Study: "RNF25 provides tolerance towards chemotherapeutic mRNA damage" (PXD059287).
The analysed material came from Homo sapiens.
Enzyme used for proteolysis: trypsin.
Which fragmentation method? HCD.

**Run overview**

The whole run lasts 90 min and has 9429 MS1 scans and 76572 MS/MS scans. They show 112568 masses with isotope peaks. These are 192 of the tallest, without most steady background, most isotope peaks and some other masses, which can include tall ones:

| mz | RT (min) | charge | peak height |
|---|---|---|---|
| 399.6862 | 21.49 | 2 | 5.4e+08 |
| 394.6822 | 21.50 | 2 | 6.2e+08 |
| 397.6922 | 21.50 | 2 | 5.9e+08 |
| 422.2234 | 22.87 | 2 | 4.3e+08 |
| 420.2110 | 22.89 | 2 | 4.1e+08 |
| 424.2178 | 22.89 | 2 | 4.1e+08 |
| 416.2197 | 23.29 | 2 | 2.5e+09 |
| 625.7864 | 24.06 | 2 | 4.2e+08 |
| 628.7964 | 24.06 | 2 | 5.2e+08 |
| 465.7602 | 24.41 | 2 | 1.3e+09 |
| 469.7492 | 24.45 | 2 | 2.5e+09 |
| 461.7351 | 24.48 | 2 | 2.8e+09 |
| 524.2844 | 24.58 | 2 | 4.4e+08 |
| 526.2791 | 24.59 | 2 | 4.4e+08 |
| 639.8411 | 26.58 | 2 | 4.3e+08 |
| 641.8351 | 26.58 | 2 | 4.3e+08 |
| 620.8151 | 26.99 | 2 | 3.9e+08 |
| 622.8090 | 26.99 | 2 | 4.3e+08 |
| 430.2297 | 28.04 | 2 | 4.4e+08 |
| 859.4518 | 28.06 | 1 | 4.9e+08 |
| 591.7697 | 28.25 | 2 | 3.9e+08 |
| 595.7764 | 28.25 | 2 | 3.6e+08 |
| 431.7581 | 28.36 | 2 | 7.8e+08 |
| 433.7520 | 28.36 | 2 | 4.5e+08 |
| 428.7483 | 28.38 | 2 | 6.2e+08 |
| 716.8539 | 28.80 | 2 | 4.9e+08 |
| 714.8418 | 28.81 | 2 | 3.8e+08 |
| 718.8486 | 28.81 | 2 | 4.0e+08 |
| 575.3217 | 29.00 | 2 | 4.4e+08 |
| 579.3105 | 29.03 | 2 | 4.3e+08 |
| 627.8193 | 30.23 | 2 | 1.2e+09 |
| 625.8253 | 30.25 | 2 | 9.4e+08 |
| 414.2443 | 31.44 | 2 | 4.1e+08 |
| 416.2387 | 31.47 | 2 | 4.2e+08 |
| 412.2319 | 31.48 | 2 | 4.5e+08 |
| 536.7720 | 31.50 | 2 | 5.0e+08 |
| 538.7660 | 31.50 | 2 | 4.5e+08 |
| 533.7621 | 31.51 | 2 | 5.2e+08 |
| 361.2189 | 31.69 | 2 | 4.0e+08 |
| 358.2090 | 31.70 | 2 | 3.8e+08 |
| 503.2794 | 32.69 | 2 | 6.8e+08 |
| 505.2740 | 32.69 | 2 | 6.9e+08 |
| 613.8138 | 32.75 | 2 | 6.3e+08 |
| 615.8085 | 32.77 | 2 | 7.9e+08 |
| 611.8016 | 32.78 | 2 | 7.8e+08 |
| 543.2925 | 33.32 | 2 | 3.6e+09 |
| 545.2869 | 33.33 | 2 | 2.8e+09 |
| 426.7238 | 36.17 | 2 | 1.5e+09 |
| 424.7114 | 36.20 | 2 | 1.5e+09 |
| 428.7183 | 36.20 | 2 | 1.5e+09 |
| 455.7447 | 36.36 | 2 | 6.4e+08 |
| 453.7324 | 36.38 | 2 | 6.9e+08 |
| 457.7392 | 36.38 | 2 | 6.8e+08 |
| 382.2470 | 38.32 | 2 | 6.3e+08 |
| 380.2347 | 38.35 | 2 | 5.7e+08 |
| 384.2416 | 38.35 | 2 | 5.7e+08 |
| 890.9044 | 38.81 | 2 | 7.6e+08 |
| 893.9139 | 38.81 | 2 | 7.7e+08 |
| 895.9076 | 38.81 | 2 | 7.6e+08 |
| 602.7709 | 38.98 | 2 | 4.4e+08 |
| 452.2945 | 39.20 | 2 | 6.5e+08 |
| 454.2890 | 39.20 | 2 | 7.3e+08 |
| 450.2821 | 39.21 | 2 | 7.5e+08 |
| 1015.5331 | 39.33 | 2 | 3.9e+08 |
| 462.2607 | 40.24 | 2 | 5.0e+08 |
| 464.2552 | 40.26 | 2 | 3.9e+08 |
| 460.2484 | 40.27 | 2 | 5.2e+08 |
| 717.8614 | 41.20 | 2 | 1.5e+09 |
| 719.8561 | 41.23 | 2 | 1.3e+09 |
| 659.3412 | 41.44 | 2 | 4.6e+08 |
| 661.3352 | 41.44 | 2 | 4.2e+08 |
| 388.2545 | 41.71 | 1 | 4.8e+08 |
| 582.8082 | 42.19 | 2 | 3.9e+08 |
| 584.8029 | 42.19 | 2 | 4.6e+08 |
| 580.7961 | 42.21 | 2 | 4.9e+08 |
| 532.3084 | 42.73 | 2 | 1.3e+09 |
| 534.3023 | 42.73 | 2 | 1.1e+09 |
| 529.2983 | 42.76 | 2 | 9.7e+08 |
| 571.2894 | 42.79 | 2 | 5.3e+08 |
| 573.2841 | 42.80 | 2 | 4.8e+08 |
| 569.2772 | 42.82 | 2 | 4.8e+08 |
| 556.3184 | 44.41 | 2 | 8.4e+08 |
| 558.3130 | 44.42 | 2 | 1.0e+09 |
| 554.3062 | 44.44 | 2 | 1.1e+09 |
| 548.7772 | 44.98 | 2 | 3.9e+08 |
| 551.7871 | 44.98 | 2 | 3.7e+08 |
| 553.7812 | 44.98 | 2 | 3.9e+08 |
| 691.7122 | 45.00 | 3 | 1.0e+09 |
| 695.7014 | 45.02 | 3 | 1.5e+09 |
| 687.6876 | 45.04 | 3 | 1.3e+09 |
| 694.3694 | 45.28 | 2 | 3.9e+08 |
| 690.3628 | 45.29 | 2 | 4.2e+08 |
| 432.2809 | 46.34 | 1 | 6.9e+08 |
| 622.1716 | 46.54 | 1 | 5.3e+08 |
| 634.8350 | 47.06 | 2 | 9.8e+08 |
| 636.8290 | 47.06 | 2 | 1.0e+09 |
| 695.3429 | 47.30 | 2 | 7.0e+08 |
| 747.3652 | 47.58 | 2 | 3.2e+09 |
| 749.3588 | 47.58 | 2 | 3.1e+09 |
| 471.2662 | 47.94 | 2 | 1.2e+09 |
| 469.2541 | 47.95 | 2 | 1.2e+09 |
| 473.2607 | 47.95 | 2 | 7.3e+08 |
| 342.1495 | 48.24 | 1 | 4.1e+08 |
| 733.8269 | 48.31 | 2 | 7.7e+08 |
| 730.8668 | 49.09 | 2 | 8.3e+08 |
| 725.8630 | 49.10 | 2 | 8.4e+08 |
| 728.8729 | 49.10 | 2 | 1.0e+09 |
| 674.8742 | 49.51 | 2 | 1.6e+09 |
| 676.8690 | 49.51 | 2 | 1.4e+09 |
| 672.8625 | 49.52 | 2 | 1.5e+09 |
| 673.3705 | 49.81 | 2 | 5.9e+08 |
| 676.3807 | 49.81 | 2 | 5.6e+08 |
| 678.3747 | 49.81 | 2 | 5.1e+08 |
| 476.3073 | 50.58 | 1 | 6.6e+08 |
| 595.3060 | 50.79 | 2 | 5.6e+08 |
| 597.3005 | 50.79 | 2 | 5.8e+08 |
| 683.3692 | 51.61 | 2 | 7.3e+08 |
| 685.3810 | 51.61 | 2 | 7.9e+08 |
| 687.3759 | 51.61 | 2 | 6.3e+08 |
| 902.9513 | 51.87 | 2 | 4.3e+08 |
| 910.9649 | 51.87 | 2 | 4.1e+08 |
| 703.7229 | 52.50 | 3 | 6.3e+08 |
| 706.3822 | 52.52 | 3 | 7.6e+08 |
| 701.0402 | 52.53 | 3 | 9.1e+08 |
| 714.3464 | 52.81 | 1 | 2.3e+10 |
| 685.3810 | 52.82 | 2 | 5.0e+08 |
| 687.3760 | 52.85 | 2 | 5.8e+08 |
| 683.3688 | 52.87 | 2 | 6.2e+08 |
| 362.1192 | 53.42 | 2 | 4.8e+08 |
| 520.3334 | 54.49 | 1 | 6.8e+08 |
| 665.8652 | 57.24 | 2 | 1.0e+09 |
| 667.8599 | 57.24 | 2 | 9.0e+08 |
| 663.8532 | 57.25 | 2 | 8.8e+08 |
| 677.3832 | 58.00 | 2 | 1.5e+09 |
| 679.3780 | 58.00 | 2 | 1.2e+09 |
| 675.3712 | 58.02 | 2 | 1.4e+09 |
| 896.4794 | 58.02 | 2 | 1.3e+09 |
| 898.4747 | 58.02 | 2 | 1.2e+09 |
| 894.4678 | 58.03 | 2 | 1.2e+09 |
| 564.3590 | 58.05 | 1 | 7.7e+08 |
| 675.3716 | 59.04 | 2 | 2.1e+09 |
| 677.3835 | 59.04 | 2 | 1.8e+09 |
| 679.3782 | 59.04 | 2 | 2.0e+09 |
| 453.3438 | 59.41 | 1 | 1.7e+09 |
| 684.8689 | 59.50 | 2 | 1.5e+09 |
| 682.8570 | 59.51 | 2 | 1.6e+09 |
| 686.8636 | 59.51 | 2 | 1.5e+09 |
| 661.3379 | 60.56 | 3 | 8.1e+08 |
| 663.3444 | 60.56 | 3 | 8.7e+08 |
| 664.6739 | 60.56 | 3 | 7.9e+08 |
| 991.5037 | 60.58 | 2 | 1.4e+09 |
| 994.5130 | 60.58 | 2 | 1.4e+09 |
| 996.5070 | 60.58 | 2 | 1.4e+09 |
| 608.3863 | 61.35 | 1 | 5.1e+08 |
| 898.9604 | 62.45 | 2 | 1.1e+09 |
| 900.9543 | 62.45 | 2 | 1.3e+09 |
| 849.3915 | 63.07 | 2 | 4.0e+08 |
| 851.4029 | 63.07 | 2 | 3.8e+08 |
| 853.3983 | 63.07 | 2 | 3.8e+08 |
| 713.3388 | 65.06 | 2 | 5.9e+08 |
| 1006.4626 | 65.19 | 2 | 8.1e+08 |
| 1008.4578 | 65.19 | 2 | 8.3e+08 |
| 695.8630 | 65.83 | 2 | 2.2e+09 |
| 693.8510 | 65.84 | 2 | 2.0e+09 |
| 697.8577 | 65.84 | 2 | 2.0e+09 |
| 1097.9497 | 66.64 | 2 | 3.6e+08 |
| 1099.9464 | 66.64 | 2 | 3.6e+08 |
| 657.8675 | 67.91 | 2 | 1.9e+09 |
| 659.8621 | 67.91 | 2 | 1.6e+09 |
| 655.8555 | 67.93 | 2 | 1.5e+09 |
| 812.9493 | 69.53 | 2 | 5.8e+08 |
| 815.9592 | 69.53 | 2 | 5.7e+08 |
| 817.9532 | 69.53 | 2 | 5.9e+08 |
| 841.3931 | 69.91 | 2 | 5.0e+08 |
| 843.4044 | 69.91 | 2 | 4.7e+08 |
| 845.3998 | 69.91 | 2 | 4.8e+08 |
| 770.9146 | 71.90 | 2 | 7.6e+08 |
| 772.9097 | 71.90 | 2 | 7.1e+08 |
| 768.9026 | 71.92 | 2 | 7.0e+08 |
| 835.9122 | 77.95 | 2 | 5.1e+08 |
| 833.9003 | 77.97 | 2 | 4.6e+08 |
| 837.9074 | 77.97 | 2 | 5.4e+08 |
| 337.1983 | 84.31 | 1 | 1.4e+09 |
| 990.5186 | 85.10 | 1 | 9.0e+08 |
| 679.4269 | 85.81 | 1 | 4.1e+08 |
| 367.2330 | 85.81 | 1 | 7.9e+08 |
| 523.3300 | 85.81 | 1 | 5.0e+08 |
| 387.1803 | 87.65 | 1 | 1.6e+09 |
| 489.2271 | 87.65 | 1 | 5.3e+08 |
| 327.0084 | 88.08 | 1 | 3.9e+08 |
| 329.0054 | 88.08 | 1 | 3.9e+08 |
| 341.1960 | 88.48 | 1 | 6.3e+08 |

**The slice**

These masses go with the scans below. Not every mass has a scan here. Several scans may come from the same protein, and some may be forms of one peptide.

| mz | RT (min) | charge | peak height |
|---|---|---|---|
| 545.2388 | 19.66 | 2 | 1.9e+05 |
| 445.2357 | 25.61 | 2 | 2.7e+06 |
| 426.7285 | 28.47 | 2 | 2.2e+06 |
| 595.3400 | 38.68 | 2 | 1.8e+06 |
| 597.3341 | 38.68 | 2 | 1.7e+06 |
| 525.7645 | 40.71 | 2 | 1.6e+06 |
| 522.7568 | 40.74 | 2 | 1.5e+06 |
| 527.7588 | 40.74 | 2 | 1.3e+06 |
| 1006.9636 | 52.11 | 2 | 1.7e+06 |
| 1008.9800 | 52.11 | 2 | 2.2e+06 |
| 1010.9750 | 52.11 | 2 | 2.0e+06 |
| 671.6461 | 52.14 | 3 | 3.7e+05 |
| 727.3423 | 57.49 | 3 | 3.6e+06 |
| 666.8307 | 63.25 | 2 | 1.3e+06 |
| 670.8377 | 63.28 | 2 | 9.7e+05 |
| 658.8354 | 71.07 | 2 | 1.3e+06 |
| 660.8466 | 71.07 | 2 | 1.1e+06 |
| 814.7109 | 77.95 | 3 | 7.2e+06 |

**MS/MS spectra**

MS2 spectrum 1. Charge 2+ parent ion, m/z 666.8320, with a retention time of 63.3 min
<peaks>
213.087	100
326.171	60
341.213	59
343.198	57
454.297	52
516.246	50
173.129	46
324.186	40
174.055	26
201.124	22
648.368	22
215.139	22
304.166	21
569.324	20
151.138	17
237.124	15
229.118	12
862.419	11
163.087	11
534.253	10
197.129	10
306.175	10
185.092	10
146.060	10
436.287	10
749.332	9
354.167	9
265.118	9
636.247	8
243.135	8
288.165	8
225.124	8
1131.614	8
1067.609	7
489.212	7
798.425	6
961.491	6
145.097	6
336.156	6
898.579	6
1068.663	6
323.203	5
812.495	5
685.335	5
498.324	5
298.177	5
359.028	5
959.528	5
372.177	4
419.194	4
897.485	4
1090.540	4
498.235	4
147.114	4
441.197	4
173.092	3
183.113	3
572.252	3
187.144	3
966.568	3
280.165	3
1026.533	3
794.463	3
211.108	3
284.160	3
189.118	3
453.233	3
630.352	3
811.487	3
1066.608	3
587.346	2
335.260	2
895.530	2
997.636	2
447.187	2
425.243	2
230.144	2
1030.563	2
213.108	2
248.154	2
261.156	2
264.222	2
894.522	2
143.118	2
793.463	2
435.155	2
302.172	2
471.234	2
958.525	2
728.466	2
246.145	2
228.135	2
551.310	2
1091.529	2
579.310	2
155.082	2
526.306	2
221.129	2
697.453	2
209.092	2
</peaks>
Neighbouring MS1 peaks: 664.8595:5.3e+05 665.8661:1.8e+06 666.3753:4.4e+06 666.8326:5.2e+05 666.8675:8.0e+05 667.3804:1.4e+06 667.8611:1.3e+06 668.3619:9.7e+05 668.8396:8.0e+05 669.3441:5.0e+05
Peak assignments: {"147.114": "y1", "261.156": "y2", "489.212": "y3", "636.247": "y4", "749.332": "y5", "862.419": "y6", "961.491": "y7", "1090.540": "y8", "243.135": "b2", "372.177": "b3", "572.252": "y4-CH4SO", "685.335": "y5-CH4SO", "897.485": "y7-CH4SO", "1026.533": "y8-CH4SO", "225.124": "b2-H2O", "354.167": "b3-H2O", "453.233": "b4-H2O", "215.139": "a2"}
Best hit: ELEVLLM[+15.9949]C[+125.0477]NK
Chance of being right: 90%

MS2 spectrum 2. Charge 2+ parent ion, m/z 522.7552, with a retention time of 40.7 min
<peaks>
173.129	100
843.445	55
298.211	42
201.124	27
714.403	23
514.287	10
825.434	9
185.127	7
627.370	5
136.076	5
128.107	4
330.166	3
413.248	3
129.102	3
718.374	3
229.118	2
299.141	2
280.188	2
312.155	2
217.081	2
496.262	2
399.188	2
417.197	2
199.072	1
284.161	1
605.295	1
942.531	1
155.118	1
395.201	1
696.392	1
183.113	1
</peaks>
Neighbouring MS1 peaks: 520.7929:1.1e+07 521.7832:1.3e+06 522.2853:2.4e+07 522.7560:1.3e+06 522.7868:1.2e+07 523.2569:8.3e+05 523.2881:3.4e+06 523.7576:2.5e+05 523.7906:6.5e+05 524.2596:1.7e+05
Peak assignments: {"605.295": "y5", "718.374": "y6", "299.141": "a2", "136.076": "immonium Y"}
Best hit: YYLTDVDR
Chance of being right: 90%

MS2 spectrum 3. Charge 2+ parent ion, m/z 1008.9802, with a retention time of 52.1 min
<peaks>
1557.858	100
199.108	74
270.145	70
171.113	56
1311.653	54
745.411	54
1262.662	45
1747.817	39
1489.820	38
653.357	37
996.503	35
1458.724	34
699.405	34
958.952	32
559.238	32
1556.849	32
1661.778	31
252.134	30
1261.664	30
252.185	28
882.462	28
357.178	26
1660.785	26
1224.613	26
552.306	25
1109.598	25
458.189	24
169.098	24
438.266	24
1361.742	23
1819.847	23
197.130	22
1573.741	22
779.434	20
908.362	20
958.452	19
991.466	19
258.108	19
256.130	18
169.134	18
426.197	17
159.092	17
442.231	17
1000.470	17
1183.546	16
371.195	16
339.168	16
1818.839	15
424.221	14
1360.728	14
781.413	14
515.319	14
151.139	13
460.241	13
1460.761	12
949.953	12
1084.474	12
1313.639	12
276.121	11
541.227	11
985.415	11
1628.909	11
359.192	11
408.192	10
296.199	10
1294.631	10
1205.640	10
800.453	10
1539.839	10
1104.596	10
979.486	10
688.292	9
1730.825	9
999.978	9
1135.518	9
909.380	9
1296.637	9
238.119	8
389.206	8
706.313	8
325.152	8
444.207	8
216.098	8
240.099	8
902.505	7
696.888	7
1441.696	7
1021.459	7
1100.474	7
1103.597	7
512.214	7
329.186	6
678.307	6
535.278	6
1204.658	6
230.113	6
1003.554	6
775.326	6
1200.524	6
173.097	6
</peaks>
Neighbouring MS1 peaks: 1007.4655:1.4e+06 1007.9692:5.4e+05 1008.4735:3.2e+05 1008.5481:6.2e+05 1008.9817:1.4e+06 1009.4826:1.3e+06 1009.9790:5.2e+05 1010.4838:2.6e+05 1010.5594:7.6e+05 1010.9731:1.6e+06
Peak assignments: {"151.139": "y1", "252.185": "y2", "438.266": "y3", "552.306": "y4", "653.357": "y5", "781.413": "y6", "882.462": "y7", "996.503": "y8", "1109.598": "y9", "1224.613": "y10", "1311.653": "y11", "1458.724": "y12", "1573.741": "y13", "1660.785": "y14", "1747.817": "y15", "1818.839": "y16", "958.452": "y17(2+)", "199.108": "b2", "270.145": "b3", "357.178": "b4", "444.207": "b5", "559.238": "b6", "706.313": "b7", "908.362": "b9", "1021.459": "b10", "535.278": "y4-NH3", "979.486": "y8-NH3", "1294.631": "y11-NH3", "1441.696": "y12-NH3", "949.953": "y17-NH3(2+)", "252.134": "b3-H2O", "339.168": "b4-H2O", "426.197": "b5-H2O", "541.227": "b6-H2O", "688.292": "b7-H2O", "775.326": "b8-H2O", "171.113": "a2", "678.307": "a7", "999.978": "precursor-H2O(2+)", "1000.470": "precursor-NH3(2+)", "169.098": "internal-PA", "216.098": "internal-NT", "230.113": "internal-TQ", "238.119": "internal-PAS-H2O", "256.130": "internal-PAS", "458.189": "internal-PASSD", "159.092": "immonium W", "958.952": "y17(2+) M+1", "1661.778": "y14 M+1", "1819.847": "y16 M+1"}
Best hit: TPASSDFSDLNTQTNWTK(+4)
Chance of being right: 99%

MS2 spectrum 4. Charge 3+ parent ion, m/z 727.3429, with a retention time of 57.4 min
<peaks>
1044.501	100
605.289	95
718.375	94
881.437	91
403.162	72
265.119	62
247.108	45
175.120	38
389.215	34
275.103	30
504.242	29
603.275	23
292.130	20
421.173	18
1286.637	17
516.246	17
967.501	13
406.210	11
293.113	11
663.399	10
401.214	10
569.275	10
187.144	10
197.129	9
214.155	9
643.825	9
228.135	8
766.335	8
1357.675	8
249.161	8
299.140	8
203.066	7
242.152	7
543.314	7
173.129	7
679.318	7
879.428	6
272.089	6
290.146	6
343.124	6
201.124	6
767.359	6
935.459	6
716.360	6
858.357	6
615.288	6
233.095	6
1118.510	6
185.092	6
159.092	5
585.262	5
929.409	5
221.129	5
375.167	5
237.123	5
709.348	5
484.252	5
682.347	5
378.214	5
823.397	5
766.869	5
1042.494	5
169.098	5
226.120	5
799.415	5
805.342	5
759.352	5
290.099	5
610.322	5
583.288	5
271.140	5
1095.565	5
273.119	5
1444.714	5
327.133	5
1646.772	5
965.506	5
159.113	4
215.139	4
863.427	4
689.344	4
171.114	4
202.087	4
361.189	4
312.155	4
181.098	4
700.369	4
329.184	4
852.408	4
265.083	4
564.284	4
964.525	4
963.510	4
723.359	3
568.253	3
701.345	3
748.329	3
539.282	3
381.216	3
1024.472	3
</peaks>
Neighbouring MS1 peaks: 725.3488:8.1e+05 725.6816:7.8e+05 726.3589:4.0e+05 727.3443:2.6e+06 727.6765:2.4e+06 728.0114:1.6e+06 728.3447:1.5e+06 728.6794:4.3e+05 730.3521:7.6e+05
Peak assignments: {"175.120": "y1", "290.146": "y2", "389.215": "y3", "504.242": "y4", "605.289": "y5", "718.375": "y6", "881.437": "y7", "1044.501": "y8", "1286.637": "y9", "643.825": "y9(2+)", "1357.675": "y10", "1444.714": "y11", "1646.772": "y13", "293.113": "b2", "421.173": "b3", "273.119": "y2-NH3", "700.369": "y6-H2O", "701.345": "y6-NH3", "863.427": "y7-H2O", "935.459": "y15-H2O(2+)", "275.103": "b2-H2O", "403.162": "b3-H2O", "516.246": "b4-H2O", "603.275": "b5-H2O", "805.342": "b7-H2O", "1118.510": "b9-H2O", "265.119": "a2", "173.129": "internal-LS-CO", "187.144": "internal-LT-CO", "197.129": "internal-LT-H2O", "201.124": "internal-LS", "203.066": "internal-SD", "214.155": "internal-QL-CO", "215.139": "internal-LT", "242.152": "internal-QL", "272.089": "internal-SDS-H2O", "290.099": "internal-SDS", "292.130": "internal-YQ", "299.140": "internal-YY-CO", "327.133": "internal-YY", "329.184": "internal-QLS", "378.214": "internal-K(gg)Y-CO", "401.214": "internal-SAK(gg)", "406.210": "internal-K(gg)Y", "569.275": "internal-K(gg)YY"}
Best hit: EYQLSDSAK(gg)YYLTDVDR
Chance of being right: 99%

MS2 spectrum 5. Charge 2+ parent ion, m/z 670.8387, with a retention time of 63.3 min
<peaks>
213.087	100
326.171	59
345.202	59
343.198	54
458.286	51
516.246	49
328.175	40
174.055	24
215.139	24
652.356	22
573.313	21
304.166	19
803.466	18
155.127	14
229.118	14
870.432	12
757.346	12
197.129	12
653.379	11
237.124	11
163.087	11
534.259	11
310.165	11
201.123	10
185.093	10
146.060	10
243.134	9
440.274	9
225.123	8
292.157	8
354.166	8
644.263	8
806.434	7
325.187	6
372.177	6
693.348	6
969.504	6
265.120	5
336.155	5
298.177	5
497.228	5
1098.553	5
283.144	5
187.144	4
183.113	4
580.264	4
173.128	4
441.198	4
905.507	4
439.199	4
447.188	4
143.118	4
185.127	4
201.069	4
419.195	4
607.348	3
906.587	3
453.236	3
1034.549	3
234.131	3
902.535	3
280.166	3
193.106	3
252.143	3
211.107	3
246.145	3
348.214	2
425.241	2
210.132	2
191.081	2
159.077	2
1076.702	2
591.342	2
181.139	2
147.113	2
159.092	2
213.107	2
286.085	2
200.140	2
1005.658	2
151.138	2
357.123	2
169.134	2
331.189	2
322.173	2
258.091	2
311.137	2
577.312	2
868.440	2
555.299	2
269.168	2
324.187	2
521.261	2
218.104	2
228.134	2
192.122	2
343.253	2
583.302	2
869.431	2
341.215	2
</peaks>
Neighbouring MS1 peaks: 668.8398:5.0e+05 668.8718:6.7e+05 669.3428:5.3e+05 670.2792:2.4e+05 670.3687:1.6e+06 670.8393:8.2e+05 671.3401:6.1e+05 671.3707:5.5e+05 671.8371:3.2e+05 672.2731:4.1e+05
Compared with scan 1, this peptide measures about 8.01 Da heavier. Recurring here: scan 1's b2 and b3. Moved by the same mass: scan 1's y1 to 155.127, y2 to 269.168, y3 to 497.228, y4 to 644.263, y5 to 757.346.
Peak assignments: {"155.127": "y1", "269.168": "y2", "497.228": "y3", "644.263": "y4", "757.346": "y5", "870.432": "y6", "969.504": "y7", "1098.553": "y8", "243.134": "b2", "372.177": "b3", "252.143": "y2-NH3", "580.264": "y4-CH4SO", "693.348": "y5-CH4SO", "806.434": "y6-CH4SO", "905.507": "y7-CH4SO", "1034.549": "y8-CH4SO", "225.123": "b2-H2O", "354.166": "b3-H2O", "453.236": "b4-H2O", "215.139": "a2"}
Best hit: ELEVLLM[+15.9949]C[+125.0477]NK[+8.0142]
Chance of being right: 90%

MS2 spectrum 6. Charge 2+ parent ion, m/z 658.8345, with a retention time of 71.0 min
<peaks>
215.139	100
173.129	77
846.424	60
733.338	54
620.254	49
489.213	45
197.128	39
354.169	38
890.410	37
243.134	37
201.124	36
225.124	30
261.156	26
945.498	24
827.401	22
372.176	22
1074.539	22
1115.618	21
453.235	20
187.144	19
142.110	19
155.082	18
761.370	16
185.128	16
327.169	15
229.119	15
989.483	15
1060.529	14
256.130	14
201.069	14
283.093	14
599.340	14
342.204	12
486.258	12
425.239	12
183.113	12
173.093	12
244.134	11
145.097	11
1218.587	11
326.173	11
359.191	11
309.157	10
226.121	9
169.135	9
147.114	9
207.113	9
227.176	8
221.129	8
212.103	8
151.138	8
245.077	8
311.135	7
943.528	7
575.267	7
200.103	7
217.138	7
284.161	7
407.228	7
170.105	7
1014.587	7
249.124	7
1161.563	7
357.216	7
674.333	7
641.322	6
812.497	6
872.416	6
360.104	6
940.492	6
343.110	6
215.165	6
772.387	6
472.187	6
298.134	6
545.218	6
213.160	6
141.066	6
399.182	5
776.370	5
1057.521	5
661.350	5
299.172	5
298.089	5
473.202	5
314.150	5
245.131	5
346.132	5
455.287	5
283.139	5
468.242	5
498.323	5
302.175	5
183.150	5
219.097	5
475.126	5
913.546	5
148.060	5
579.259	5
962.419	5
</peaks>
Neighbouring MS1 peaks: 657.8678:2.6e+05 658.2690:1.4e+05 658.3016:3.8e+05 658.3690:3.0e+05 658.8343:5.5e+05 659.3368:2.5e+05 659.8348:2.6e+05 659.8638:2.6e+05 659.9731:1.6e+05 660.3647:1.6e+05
Relative to scan 1, this peptide measures about 15.99 Da lighter. Shared peaks include scan 1's b2, b3, y1, y2 and y3. Shifted by that mass: scan 1's y4 to 620.254, y5 to 733.338, y6 to 846.424, y7 to 945.498, y8 to 1074.539.
Peak assignments: {"147.114": "y1", "261.156": "y2", "489.213": "y3", "620.254": "y4", "733.338": "y5", "846.424": "y6", "945.498": "y7", "1074.539": "y8", "243.134": "b2", "372.176": "b3", "472.187": "y3-NH3", "225.124": "b2-H2O", "354.169": "b3-H2O", "453.235": "b4-H2O", "215.139": "a2", "342.204": "internal-LEV", "455.287": "internal-LEVL"}
Best hit: ELEVLLMC[+125.0477]NK
Chance of being right: 90%

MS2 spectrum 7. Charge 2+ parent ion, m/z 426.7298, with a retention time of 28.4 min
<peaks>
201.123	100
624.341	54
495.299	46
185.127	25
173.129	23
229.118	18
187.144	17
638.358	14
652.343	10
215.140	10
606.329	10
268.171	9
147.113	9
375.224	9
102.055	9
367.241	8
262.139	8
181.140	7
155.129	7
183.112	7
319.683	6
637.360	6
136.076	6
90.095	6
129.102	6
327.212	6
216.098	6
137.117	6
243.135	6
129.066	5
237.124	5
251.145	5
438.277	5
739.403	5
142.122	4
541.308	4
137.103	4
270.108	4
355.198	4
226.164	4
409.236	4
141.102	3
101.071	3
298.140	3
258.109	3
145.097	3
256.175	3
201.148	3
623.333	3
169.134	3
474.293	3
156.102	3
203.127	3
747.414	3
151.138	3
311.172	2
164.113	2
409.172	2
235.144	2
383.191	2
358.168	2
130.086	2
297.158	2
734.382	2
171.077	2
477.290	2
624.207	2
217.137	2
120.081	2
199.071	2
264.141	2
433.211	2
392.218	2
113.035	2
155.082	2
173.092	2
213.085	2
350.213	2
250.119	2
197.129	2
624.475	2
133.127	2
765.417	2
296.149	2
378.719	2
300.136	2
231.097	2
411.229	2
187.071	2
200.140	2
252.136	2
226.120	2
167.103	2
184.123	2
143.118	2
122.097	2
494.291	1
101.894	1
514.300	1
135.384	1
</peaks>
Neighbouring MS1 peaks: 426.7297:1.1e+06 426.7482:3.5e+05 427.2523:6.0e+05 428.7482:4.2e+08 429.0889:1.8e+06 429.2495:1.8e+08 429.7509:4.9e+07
Peak assignments: {"147.113": "y1", "262.139": "y2", "375.224": "y3", "474.293": "y4", "637.360": "y5", "216.098": "b2", "129.102": "y1-H2O", "130.086": "y1-NH3", "199.071": "b2-NH3", "136.076": "immonium Y"}
Best hit: TNYVIDK
Chance of being right: 90%

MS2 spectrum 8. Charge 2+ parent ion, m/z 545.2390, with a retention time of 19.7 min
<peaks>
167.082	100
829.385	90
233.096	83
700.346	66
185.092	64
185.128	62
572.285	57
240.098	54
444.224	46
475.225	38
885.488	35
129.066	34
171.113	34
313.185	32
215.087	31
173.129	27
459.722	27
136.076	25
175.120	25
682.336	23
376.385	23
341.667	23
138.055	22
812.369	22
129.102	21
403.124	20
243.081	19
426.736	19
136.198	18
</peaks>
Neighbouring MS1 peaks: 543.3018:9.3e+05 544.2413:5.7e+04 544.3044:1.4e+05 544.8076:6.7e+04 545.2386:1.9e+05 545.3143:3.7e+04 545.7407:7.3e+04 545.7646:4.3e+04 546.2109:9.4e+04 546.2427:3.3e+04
Peak assignments: -
Best hit: no peptide assigned

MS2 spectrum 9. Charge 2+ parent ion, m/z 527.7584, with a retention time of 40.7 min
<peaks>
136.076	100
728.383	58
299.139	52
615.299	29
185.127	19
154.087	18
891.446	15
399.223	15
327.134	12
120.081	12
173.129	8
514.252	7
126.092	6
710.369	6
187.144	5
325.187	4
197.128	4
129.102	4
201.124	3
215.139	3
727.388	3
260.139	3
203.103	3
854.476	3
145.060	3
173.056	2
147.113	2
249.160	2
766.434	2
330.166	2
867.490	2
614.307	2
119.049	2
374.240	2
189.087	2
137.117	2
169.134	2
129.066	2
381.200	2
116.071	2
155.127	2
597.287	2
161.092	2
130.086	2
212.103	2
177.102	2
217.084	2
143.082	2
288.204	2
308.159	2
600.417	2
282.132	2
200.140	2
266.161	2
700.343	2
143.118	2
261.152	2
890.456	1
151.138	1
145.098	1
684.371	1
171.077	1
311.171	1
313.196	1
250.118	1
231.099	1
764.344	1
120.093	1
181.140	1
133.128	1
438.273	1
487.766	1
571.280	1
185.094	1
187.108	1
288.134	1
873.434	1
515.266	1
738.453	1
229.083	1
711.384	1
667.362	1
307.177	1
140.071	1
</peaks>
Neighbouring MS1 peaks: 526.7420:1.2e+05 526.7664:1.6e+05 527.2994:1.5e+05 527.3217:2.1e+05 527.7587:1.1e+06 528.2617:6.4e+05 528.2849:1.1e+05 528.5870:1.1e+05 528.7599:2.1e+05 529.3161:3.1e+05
Peak assignments: {"185.127": "y1", "399.223": "y3", "514.252": "y4", "615.299": "y5", "728.383": "y6", "891.446": "y7", "327.134": "b2", "597.287": "y5-H2O", "710.369": "y6-H2O", "873.434": "y7-H2O", "299.139": "a2", "187.144": "internal-LT-CO", "189.087": "internal-TD-CO", "197.128": "internal-LT-H2O", "215.139": "internal-LT", "217.084": "internal-TD", "330.166": "internal-LTD", "136.076": "immonium Y"}
Best hit: YYLTDVDR(+10)
Chance of being right: 99%

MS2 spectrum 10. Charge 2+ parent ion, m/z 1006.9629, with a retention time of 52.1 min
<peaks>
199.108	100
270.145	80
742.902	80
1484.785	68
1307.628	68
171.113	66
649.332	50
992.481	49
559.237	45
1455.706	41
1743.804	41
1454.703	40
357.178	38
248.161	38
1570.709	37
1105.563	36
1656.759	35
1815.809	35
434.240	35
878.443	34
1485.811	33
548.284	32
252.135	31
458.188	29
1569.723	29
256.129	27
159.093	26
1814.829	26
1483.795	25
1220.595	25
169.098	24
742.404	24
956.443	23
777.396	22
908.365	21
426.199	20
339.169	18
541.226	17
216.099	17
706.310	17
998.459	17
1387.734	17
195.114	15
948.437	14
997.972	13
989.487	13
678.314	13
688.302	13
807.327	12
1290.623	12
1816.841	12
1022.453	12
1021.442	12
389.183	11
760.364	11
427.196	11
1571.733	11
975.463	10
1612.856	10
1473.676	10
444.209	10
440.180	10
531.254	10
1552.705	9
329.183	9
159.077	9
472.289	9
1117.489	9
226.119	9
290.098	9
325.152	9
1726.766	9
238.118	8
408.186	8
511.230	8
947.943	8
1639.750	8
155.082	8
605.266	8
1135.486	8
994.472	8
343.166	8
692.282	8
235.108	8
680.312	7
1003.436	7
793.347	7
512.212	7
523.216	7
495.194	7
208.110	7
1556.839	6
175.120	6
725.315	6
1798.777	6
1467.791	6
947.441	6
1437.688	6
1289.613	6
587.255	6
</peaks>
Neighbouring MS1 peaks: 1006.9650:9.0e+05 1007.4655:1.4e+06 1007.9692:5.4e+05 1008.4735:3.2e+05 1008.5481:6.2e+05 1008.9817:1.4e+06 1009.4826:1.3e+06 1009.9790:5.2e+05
Relative to scan 3, the neutral mass is about 4.03 Da lighter. Recurring here: scan 3's b2, b3, b4, b5, b6, b7, b9 and b10. Moved by the same mass: scan 3's y3 to 434.240, y4 to 548.284, y5 to 649.332, y6 to 777.396, y7 to 878.443.
Peak assignments: {"248.161": "y2", "434.240": "y3", "548.284": "y4", "649.332": "y5", "777.396": "y6", "878.443": "y7", "992.481": "y8", "1105.563": "y9", "1220.595": "y10", "1307.628": "y11", "1454.703": "y12", "1569.723": "y13", "1656.759": "y14", "1743.804": "y15", "1814.829": "y16", "956.443": "y17(2+)", "199.108": "b2", "270.145": "b3", "357.178": "b4", "444.209": "b5", "559.237": "b6", "706.310": "b7", "793.347": "b8", "908.365": "b9", "1021.442": "b10", "1135.486": "b11", "531.254": "y4-NH3", "760.364": "y6-NH3", "975.463": "y8-NH3", "1289.613": "y11-H2O", "1552.705": "y13-NH3", "1726.766": "y15-NH3", "947.441": "y17-H2O(2+)", "252.135": "b3-H2O", "339.169": "b4-H2O", "426.199": "b5-H2O", "541.226": "b6-H2O", "688.302": "b7-H2O", "1003.436": "b10-H2O", "1117.489": "b11-H2O", "171.113": "a2", "329.183": "a4", "678.314": "a7", "997.972": "precursor-H2O(2+)", "998.459": "precursor-NH3(2+)", "159.077": "internal-AS", "169.098": "internal-PA", "216.099": "internal-NT", "235.108": "internal-FS", "238.118": "internal-PAS-H2O", "256.129": "internal-PAS", "290.098": "internal-SSD", "458.188": "internal-PASSD", "159.093": "immonium W", "947.943": "y17-H2O(2+) M+1", "948.437": "y17-H2O(2+) M+2", "1022.453": "b10 M+1", "1455.706": "y12 M+1"}
Best hit: TPASSDFSDLNTQTNWTK
Chance of being right: 99%

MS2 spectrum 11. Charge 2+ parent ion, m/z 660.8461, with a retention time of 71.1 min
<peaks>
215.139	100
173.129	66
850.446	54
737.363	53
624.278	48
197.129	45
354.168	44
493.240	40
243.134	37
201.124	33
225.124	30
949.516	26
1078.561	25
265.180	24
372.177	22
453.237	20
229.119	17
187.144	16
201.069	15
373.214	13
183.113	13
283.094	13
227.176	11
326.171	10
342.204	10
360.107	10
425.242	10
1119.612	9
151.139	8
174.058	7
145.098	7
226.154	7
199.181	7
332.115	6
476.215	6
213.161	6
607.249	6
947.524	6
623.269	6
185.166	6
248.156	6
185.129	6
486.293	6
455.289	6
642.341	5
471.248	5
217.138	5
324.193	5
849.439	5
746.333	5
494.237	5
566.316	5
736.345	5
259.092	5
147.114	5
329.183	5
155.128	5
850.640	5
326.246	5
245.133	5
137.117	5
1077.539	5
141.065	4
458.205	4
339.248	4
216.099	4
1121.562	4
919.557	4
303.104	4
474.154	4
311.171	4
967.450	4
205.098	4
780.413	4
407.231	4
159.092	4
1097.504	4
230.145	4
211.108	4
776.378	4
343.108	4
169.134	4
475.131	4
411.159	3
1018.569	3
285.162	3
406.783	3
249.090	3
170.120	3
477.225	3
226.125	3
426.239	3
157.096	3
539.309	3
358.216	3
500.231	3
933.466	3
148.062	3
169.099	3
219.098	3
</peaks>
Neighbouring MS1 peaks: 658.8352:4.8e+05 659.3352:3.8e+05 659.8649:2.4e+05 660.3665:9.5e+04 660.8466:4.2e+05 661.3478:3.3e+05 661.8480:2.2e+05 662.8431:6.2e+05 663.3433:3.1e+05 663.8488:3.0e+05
Against scan 6, the neutral mass is about 4.02 Da heavier. The peaks in common include that scan's b2 and b3. Moved by the same mass: that scan's y1 to 151.139, y2 to 265.180, y3 to 493.240, y4 to 624.278, y5 to 737.363.
Peak assignments: {"151.139": "y1", "265.180": "y2", "493.240": "y3", "624.278": "y4", "737.363": "y5", "850.446": "y6", "949.516": "y7", "1078.561": "y8", "243.134": "b2", "372.177": "b3", "471.248": "b4", "248.156": "y2-NH3", "476.215": "y3-NH3", "607.249": "y4-NH3", "225.124": "b2-H2O", "354.168": "b3-H2O", "453.237": "b4-H2O", "566.316": "b5-H2O", "215.139": "a2", "185.166": "internal-VL-CO", "199.181": "internal-LL-CO", "201.124": "internal-EV-CO", "211.108": "internal-EV-H2O", "213.161": "internal-VL", "217.138": "internal-LM-CO", "227.176": "internal-LL", "229.119": "internal-EV", "245.133": "internal-LM", "324.193": "internal-LEV-H2O", "326.246": "internal-VLL", "342.204": "internal-LEV", "343.108": "internal-C[+125.0477]N", "358.216": "internal-LLM", "360.107": "internal-MC[+125.0477]", "455.289": "internal-LEVL", "226.125": "b2-H2O M+1"}
Best hit: ELEVLLMC[+125.0477]NK[+4.0251]
Chance of being right: 90%

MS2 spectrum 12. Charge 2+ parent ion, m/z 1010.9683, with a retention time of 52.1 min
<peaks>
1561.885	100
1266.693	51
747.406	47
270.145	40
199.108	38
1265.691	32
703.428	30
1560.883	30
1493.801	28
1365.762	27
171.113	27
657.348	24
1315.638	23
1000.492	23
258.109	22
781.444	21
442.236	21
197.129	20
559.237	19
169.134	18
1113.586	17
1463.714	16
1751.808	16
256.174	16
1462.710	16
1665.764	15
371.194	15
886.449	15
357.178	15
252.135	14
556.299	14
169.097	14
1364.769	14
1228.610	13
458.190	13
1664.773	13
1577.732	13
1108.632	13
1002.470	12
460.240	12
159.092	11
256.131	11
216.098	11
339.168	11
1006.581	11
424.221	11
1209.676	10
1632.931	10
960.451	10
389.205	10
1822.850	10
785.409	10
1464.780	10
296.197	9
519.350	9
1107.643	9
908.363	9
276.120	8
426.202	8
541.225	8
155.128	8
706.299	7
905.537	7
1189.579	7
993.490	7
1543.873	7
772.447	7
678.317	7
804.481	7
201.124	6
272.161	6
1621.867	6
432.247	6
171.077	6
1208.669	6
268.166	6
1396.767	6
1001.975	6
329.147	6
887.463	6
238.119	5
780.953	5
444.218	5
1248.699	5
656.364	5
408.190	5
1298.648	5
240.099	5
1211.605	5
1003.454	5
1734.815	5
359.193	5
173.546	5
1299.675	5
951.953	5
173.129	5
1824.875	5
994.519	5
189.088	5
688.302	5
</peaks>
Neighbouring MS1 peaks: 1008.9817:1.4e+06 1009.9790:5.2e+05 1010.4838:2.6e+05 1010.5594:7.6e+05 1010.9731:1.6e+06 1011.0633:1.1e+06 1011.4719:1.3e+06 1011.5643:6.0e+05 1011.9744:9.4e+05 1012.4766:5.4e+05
Relative to scan 10, this peptide measures about 8.01 Da heavier. Shared peaks include that scan's b2, b3, b4, b5, b6, b7 and b9. Moved by the same mass: that scan's y2 to 256.174, y4 to 556.299, y5 to 657.348, y6 to 785.409, y7 to 886.449.
Peak assignments: {"155.128": "y1", "256.174": "y2", "556.299": "y4", "657.348": "y5", "785.409": "y6", "886.449": "y7", "1000.492": "y8", "1113.586": "y9", "1228.610": "y10", "1315.638": "y11", "1462.710": "y12", "1577.732": "y13", "1664.773": "y14", "1751.808": "y15", "1822.850": "y16", "960.451": "y17(2+)", "199.108": "b2", "270.145": "b3", "357.178": "b4", "444.218": "b5", "559.237": "b6", "706.299": "b7", "908.363": "b9", "252.135": "b3-H2O", "339.168": "b4-H2O", "426.202": "b5-H2O", "541.225": "b6-H2O", "688.302": "b7-H2O", "1003.454": "b10-H2O", "171.113": "a2", "678.317": "a7", "1001.975": "precursor-H2O(2+)", "1002.470": "precursor-NH3(2+)", "238.119": "internal-PAS-H2O", "256.131": "internal-PAS", "458.190": "internal-PASSD", "159.092": "immonium W", "1463.714": "y12 M+1", "1665.764": "y14 M+1"}
Best hit: TPASSDFSDLNTQTNWTK(+8)
Chance of being right: 99%

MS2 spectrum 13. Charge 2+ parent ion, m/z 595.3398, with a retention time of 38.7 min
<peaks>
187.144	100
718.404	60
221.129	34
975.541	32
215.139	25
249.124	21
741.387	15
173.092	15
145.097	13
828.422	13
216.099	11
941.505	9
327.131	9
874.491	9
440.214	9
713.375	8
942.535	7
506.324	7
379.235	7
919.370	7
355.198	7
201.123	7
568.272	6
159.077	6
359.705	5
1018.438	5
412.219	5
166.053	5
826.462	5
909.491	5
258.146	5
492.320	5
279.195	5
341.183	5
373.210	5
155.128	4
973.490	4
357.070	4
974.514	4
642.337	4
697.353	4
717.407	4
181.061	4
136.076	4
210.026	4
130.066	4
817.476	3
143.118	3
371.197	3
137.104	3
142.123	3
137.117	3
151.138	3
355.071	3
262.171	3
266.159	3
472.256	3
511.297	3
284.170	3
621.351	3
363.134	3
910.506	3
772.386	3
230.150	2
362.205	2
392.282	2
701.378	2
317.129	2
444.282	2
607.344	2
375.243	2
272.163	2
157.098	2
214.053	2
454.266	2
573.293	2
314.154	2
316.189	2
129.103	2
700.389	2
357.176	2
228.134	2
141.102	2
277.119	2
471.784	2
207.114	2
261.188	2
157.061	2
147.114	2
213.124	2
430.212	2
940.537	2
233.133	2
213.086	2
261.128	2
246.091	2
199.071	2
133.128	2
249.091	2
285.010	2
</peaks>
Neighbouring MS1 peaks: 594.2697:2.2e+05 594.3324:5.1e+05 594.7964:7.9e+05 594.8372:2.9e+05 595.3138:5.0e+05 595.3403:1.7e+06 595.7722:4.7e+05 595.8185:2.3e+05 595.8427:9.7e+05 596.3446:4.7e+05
Peak assignments: {"151.138": "y1", "279.195": "y2", "392.282": "y3", "506.324": "y4", "621.351": "y5", "718.404": "y6", "359.705": "y6(2+)", "817.476": "y7", "874.491": "y8", "975.541": "y9", "215.139": "b2", "316.189": "b3", "373.210": "b4", "133.128": "y1-H2O", "261.188": "y2-H2O", "262.171": "y2-NH3", "700.389": "y6-H2O", "701.378": "y6-NH3", "355.198": "b4-H2O", "454.266": "b5-H2O", "187.144": "a2", "129.103": "internal-GV-CO", "157.098": "internal-GV", "159.077": "internal-TG", "213.086": "internal-PD", "228.134": "internal-NI", "258.146": "internal-TGV", "272.163": "internal-ITG", "327.131": "internal-PDN", "440.214": "internal-PDNI", "568.272": "internal-PDNIQ"}
Best hit: TITGVPDNIQK(+4)
Chance of being right: 99%

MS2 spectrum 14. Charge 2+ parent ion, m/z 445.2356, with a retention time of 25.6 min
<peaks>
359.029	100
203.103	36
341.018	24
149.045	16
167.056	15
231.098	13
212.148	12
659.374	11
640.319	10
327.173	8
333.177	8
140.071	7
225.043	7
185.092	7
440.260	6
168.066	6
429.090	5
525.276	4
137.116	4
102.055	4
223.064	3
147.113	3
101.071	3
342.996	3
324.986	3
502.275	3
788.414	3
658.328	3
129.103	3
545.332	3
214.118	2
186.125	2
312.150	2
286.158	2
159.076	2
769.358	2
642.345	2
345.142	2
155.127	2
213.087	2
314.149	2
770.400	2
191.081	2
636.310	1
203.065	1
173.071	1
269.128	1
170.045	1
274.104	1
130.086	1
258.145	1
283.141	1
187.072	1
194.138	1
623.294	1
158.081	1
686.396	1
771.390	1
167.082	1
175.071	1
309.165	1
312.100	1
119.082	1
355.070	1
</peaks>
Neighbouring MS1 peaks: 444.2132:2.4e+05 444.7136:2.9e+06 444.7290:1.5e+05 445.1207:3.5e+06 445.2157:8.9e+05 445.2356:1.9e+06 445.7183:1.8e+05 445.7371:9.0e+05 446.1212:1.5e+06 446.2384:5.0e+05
Peak assignments: {"545.332": "y4", "659.374": "y5", "788.414": "y6", "642.345": "y5-NH3", "770.400": "y6-H2O", "771.390": "y6-NH3", "102.055": "immonium E"}
Best hit: TENIKER
Chance of being right: 60%

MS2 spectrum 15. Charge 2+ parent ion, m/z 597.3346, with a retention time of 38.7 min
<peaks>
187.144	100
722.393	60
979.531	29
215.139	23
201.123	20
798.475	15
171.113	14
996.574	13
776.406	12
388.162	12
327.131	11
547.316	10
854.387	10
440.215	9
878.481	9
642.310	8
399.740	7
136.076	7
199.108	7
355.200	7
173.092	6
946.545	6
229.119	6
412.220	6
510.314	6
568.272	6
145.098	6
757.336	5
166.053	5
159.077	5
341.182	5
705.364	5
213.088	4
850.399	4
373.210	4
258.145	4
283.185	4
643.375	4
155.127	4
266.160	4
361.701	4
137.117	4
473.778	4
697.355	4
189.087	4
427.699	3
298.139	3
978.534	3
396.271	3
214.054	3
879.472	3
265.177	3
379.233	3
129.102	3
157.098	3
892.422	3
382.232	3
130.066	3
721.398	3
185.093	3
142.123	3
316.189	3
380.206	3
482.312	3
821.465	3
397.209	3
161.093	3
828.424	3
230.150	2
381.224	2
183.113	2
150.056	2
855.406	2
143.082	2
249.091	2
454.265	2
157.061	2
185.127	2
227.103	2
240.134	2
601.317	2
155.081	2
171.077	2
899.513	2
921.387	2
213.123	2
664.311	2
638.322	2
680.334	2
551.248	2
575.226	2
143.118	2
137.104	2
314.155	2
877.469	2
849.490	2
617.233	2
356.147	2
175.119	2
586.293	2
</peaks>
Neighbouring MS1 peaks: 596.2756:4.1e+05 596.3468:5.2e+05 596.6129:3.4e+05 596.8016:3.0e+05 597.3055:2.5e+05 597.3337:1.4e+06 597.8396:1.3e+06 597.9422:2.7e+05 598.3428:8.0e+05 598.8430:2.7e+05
Against scan 13, the neutral mass is about 3.99 Da heavier. Shared peaks include that scan's b2, b3 and b4. Moved by the same mass: that scan's y1 to 155.127, y2 to 283.185, y3 to 396.271, y4 to 510.314, y6 to 722.393.
Peak assignments: {"155.127": "y1", "283.185": "y2", "396.271": "y3", "510.314": "y4", "722.393": "y6", "361.701": "y6(2+)", "821.465": "y7", "878.481": "y8", "979.531": "y9", "215.139": "b2", "316.189": "b3", "373.210": "b4", "137.117": "y1-H2O", "265.177": "y2-H2O", "266.160": "y2-NH3", "705.364": "y6-NH3", "355.200": "b4-H2O", "454.265": "b5-H2O", "187.144": "a2", "129.102": "internal-GV-CO", "157.098": "internal-GV", "159.077": "internal-TG", "185.093": "internal-PD-CO", "213.088": "internal-PD", "240.134": "internal-TGV-H2O", "258.145": "internal-TGV", "327.131": "internal-PDN", "440.215": "internal-PDNI", "568.272": "internal-PDNIQ"}
Best hit: TITGVPDNIQK(+8)
Chance of being right: 99%

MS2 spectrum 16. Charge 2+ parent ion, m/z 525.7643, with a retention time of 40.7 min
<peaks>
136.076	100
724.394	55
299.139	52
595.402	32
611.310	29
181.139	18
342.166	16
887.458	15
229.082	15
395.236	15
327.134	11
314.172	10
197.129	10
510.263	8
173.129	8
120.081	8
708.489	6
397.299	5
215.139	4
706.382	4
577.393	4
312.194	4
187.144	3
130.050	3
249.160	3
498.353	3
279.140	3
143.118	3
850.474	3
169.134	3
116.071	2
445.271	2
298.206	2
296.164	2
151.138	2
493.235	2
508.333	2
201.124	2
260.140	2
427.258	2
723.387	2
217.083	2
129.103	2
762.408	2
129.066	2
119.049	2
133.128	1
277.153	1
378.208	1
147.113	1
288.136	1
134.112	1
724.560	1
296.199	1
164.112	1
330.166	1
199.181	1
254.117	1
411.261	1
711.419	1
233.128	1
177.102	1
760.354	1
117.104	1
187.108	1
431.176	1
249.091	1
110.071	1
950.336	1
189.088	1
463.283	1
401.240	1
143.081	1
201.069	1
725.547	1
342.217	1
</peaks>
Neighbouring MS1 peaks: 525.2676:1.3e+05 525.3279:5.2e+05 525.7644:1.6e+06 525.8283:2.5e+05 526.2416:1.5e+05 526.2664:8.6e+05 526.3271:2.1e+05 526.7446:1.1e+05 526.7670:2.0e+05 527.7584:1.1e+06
Relative to scan 9, the neutral mass is about 3.99 Da lighter. Shared peaks include scan 9's b2. Shifted by that mass: that scan's y1 to 181.139, y3 to 395.236, y4 to 510.263, y5 to 611.310, y6 to 724.394.
Peak assignments: {"181.139": "y1", "296.164": "y2", "395.236": "y3", "510.263": "y4", "611.310": "y5", "724.394": "y6", "887.458": "y7", "327.134": "b2", "164.112": "y1-NH3", "279.140": "y2-NH3", "378.208": "y3-NH3", "493.235": "y4-NH3", "706.382": "y6-H2O", "299.139": "a2", "187.144": "internal-LT-CO", "189.088": "internal-TD-CO", "197.129": "internal-LT-H2O", "215.139": "internal-LT", "217.083": "internal-TD", "249.160": "internal-YL-CO", "277.153": "internal-YL", "330.166": "internal-LTD", "431.176": "internal-TDVD", "136.076": "immonium Y"}
Best hit: YYLTDVDR(+6)
Chance of being right: 99%

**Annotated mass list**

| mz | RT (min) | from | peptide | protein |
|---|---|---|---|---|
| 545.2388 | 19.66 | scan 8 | no label | - |
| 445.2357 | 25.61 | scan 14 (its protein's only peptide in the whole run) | TENIKER (uncertain) | ST6GALNAC1, if the peptide is right (rests on one peptide) |
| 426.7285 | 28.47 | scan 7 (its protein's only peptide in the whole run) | TNYVIDK | TMEM260 (rests on one peptide) |
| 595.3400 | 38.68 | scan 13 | TITGVPDNIQK(+4) | NHSL1 |
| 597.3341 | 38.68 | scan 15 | TITGVPDNIQK(+8) | NHSL1 |
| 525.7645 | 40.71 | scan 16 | YYLTDVDR(+6) | GNA11 |
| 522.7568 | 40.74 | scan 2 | YYLTDVDR | GNA11 |
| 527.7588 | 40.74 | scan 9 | YYLTDVDR(+10) | GNA11 |
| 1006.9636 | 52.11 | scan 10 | TPASSDFSDLNTQTNWTK | NHSL1 (or a close relative) |
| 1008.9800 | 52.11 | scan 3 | TPASSDFSDLNTQTNWTK(+4) | NHSL1 (or a close relative) |
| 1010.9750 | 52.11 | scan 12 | TPASSDFSDLNTQTNWTK(+8) | NHSL1 (or a close relative) |
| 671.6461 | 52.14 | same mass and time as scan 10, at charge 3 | TPASSDFSDLNTQTNWTK | NHSL1 (or a close relative) |
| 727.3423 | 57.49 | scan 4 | EYQLSDSAK(gg)YYLTDVDR | GNA11 |
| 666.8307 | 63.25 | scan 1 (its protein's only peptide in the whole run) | ELEVLLM[+15.9949]C[+125.0477]NK | RPL32 (rests on one peptide) |
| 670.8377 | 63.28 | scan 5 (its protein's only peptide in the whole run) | ELEVLLM[+15.9949]C[+125.0477]NK[+8.0142] | RPL32 (rests on one peptide) |
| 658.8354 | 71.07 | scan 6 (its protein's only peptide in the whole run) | ELEVLLMC[+125.0477]NK | RPL32 (rests on one peptide) |
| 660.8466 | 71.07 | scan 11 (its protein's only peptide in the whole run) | ELEVLLMC[+125.0477]NK[+4.0251] | RPL32 (rests on one peptide) |
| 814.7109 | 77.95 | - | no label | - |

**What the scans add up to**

- Scans 2, 4, 9 and 16: 2 peptides of Guanine nucleotide-binding protein subunit alpha-11 (GNA11, P29992). These scans cover residues 150-166 of its 359 residues.
- Scans 3, 10, 12, 13 and 15: 2 peptides of Isoform 2 of NHS-like protein 1 (NHSL1, Q5SYE7-2). These scans cover residues 132-149 and 209-219 of its 1606 residues. 1 of the peptides could also come from a close relative.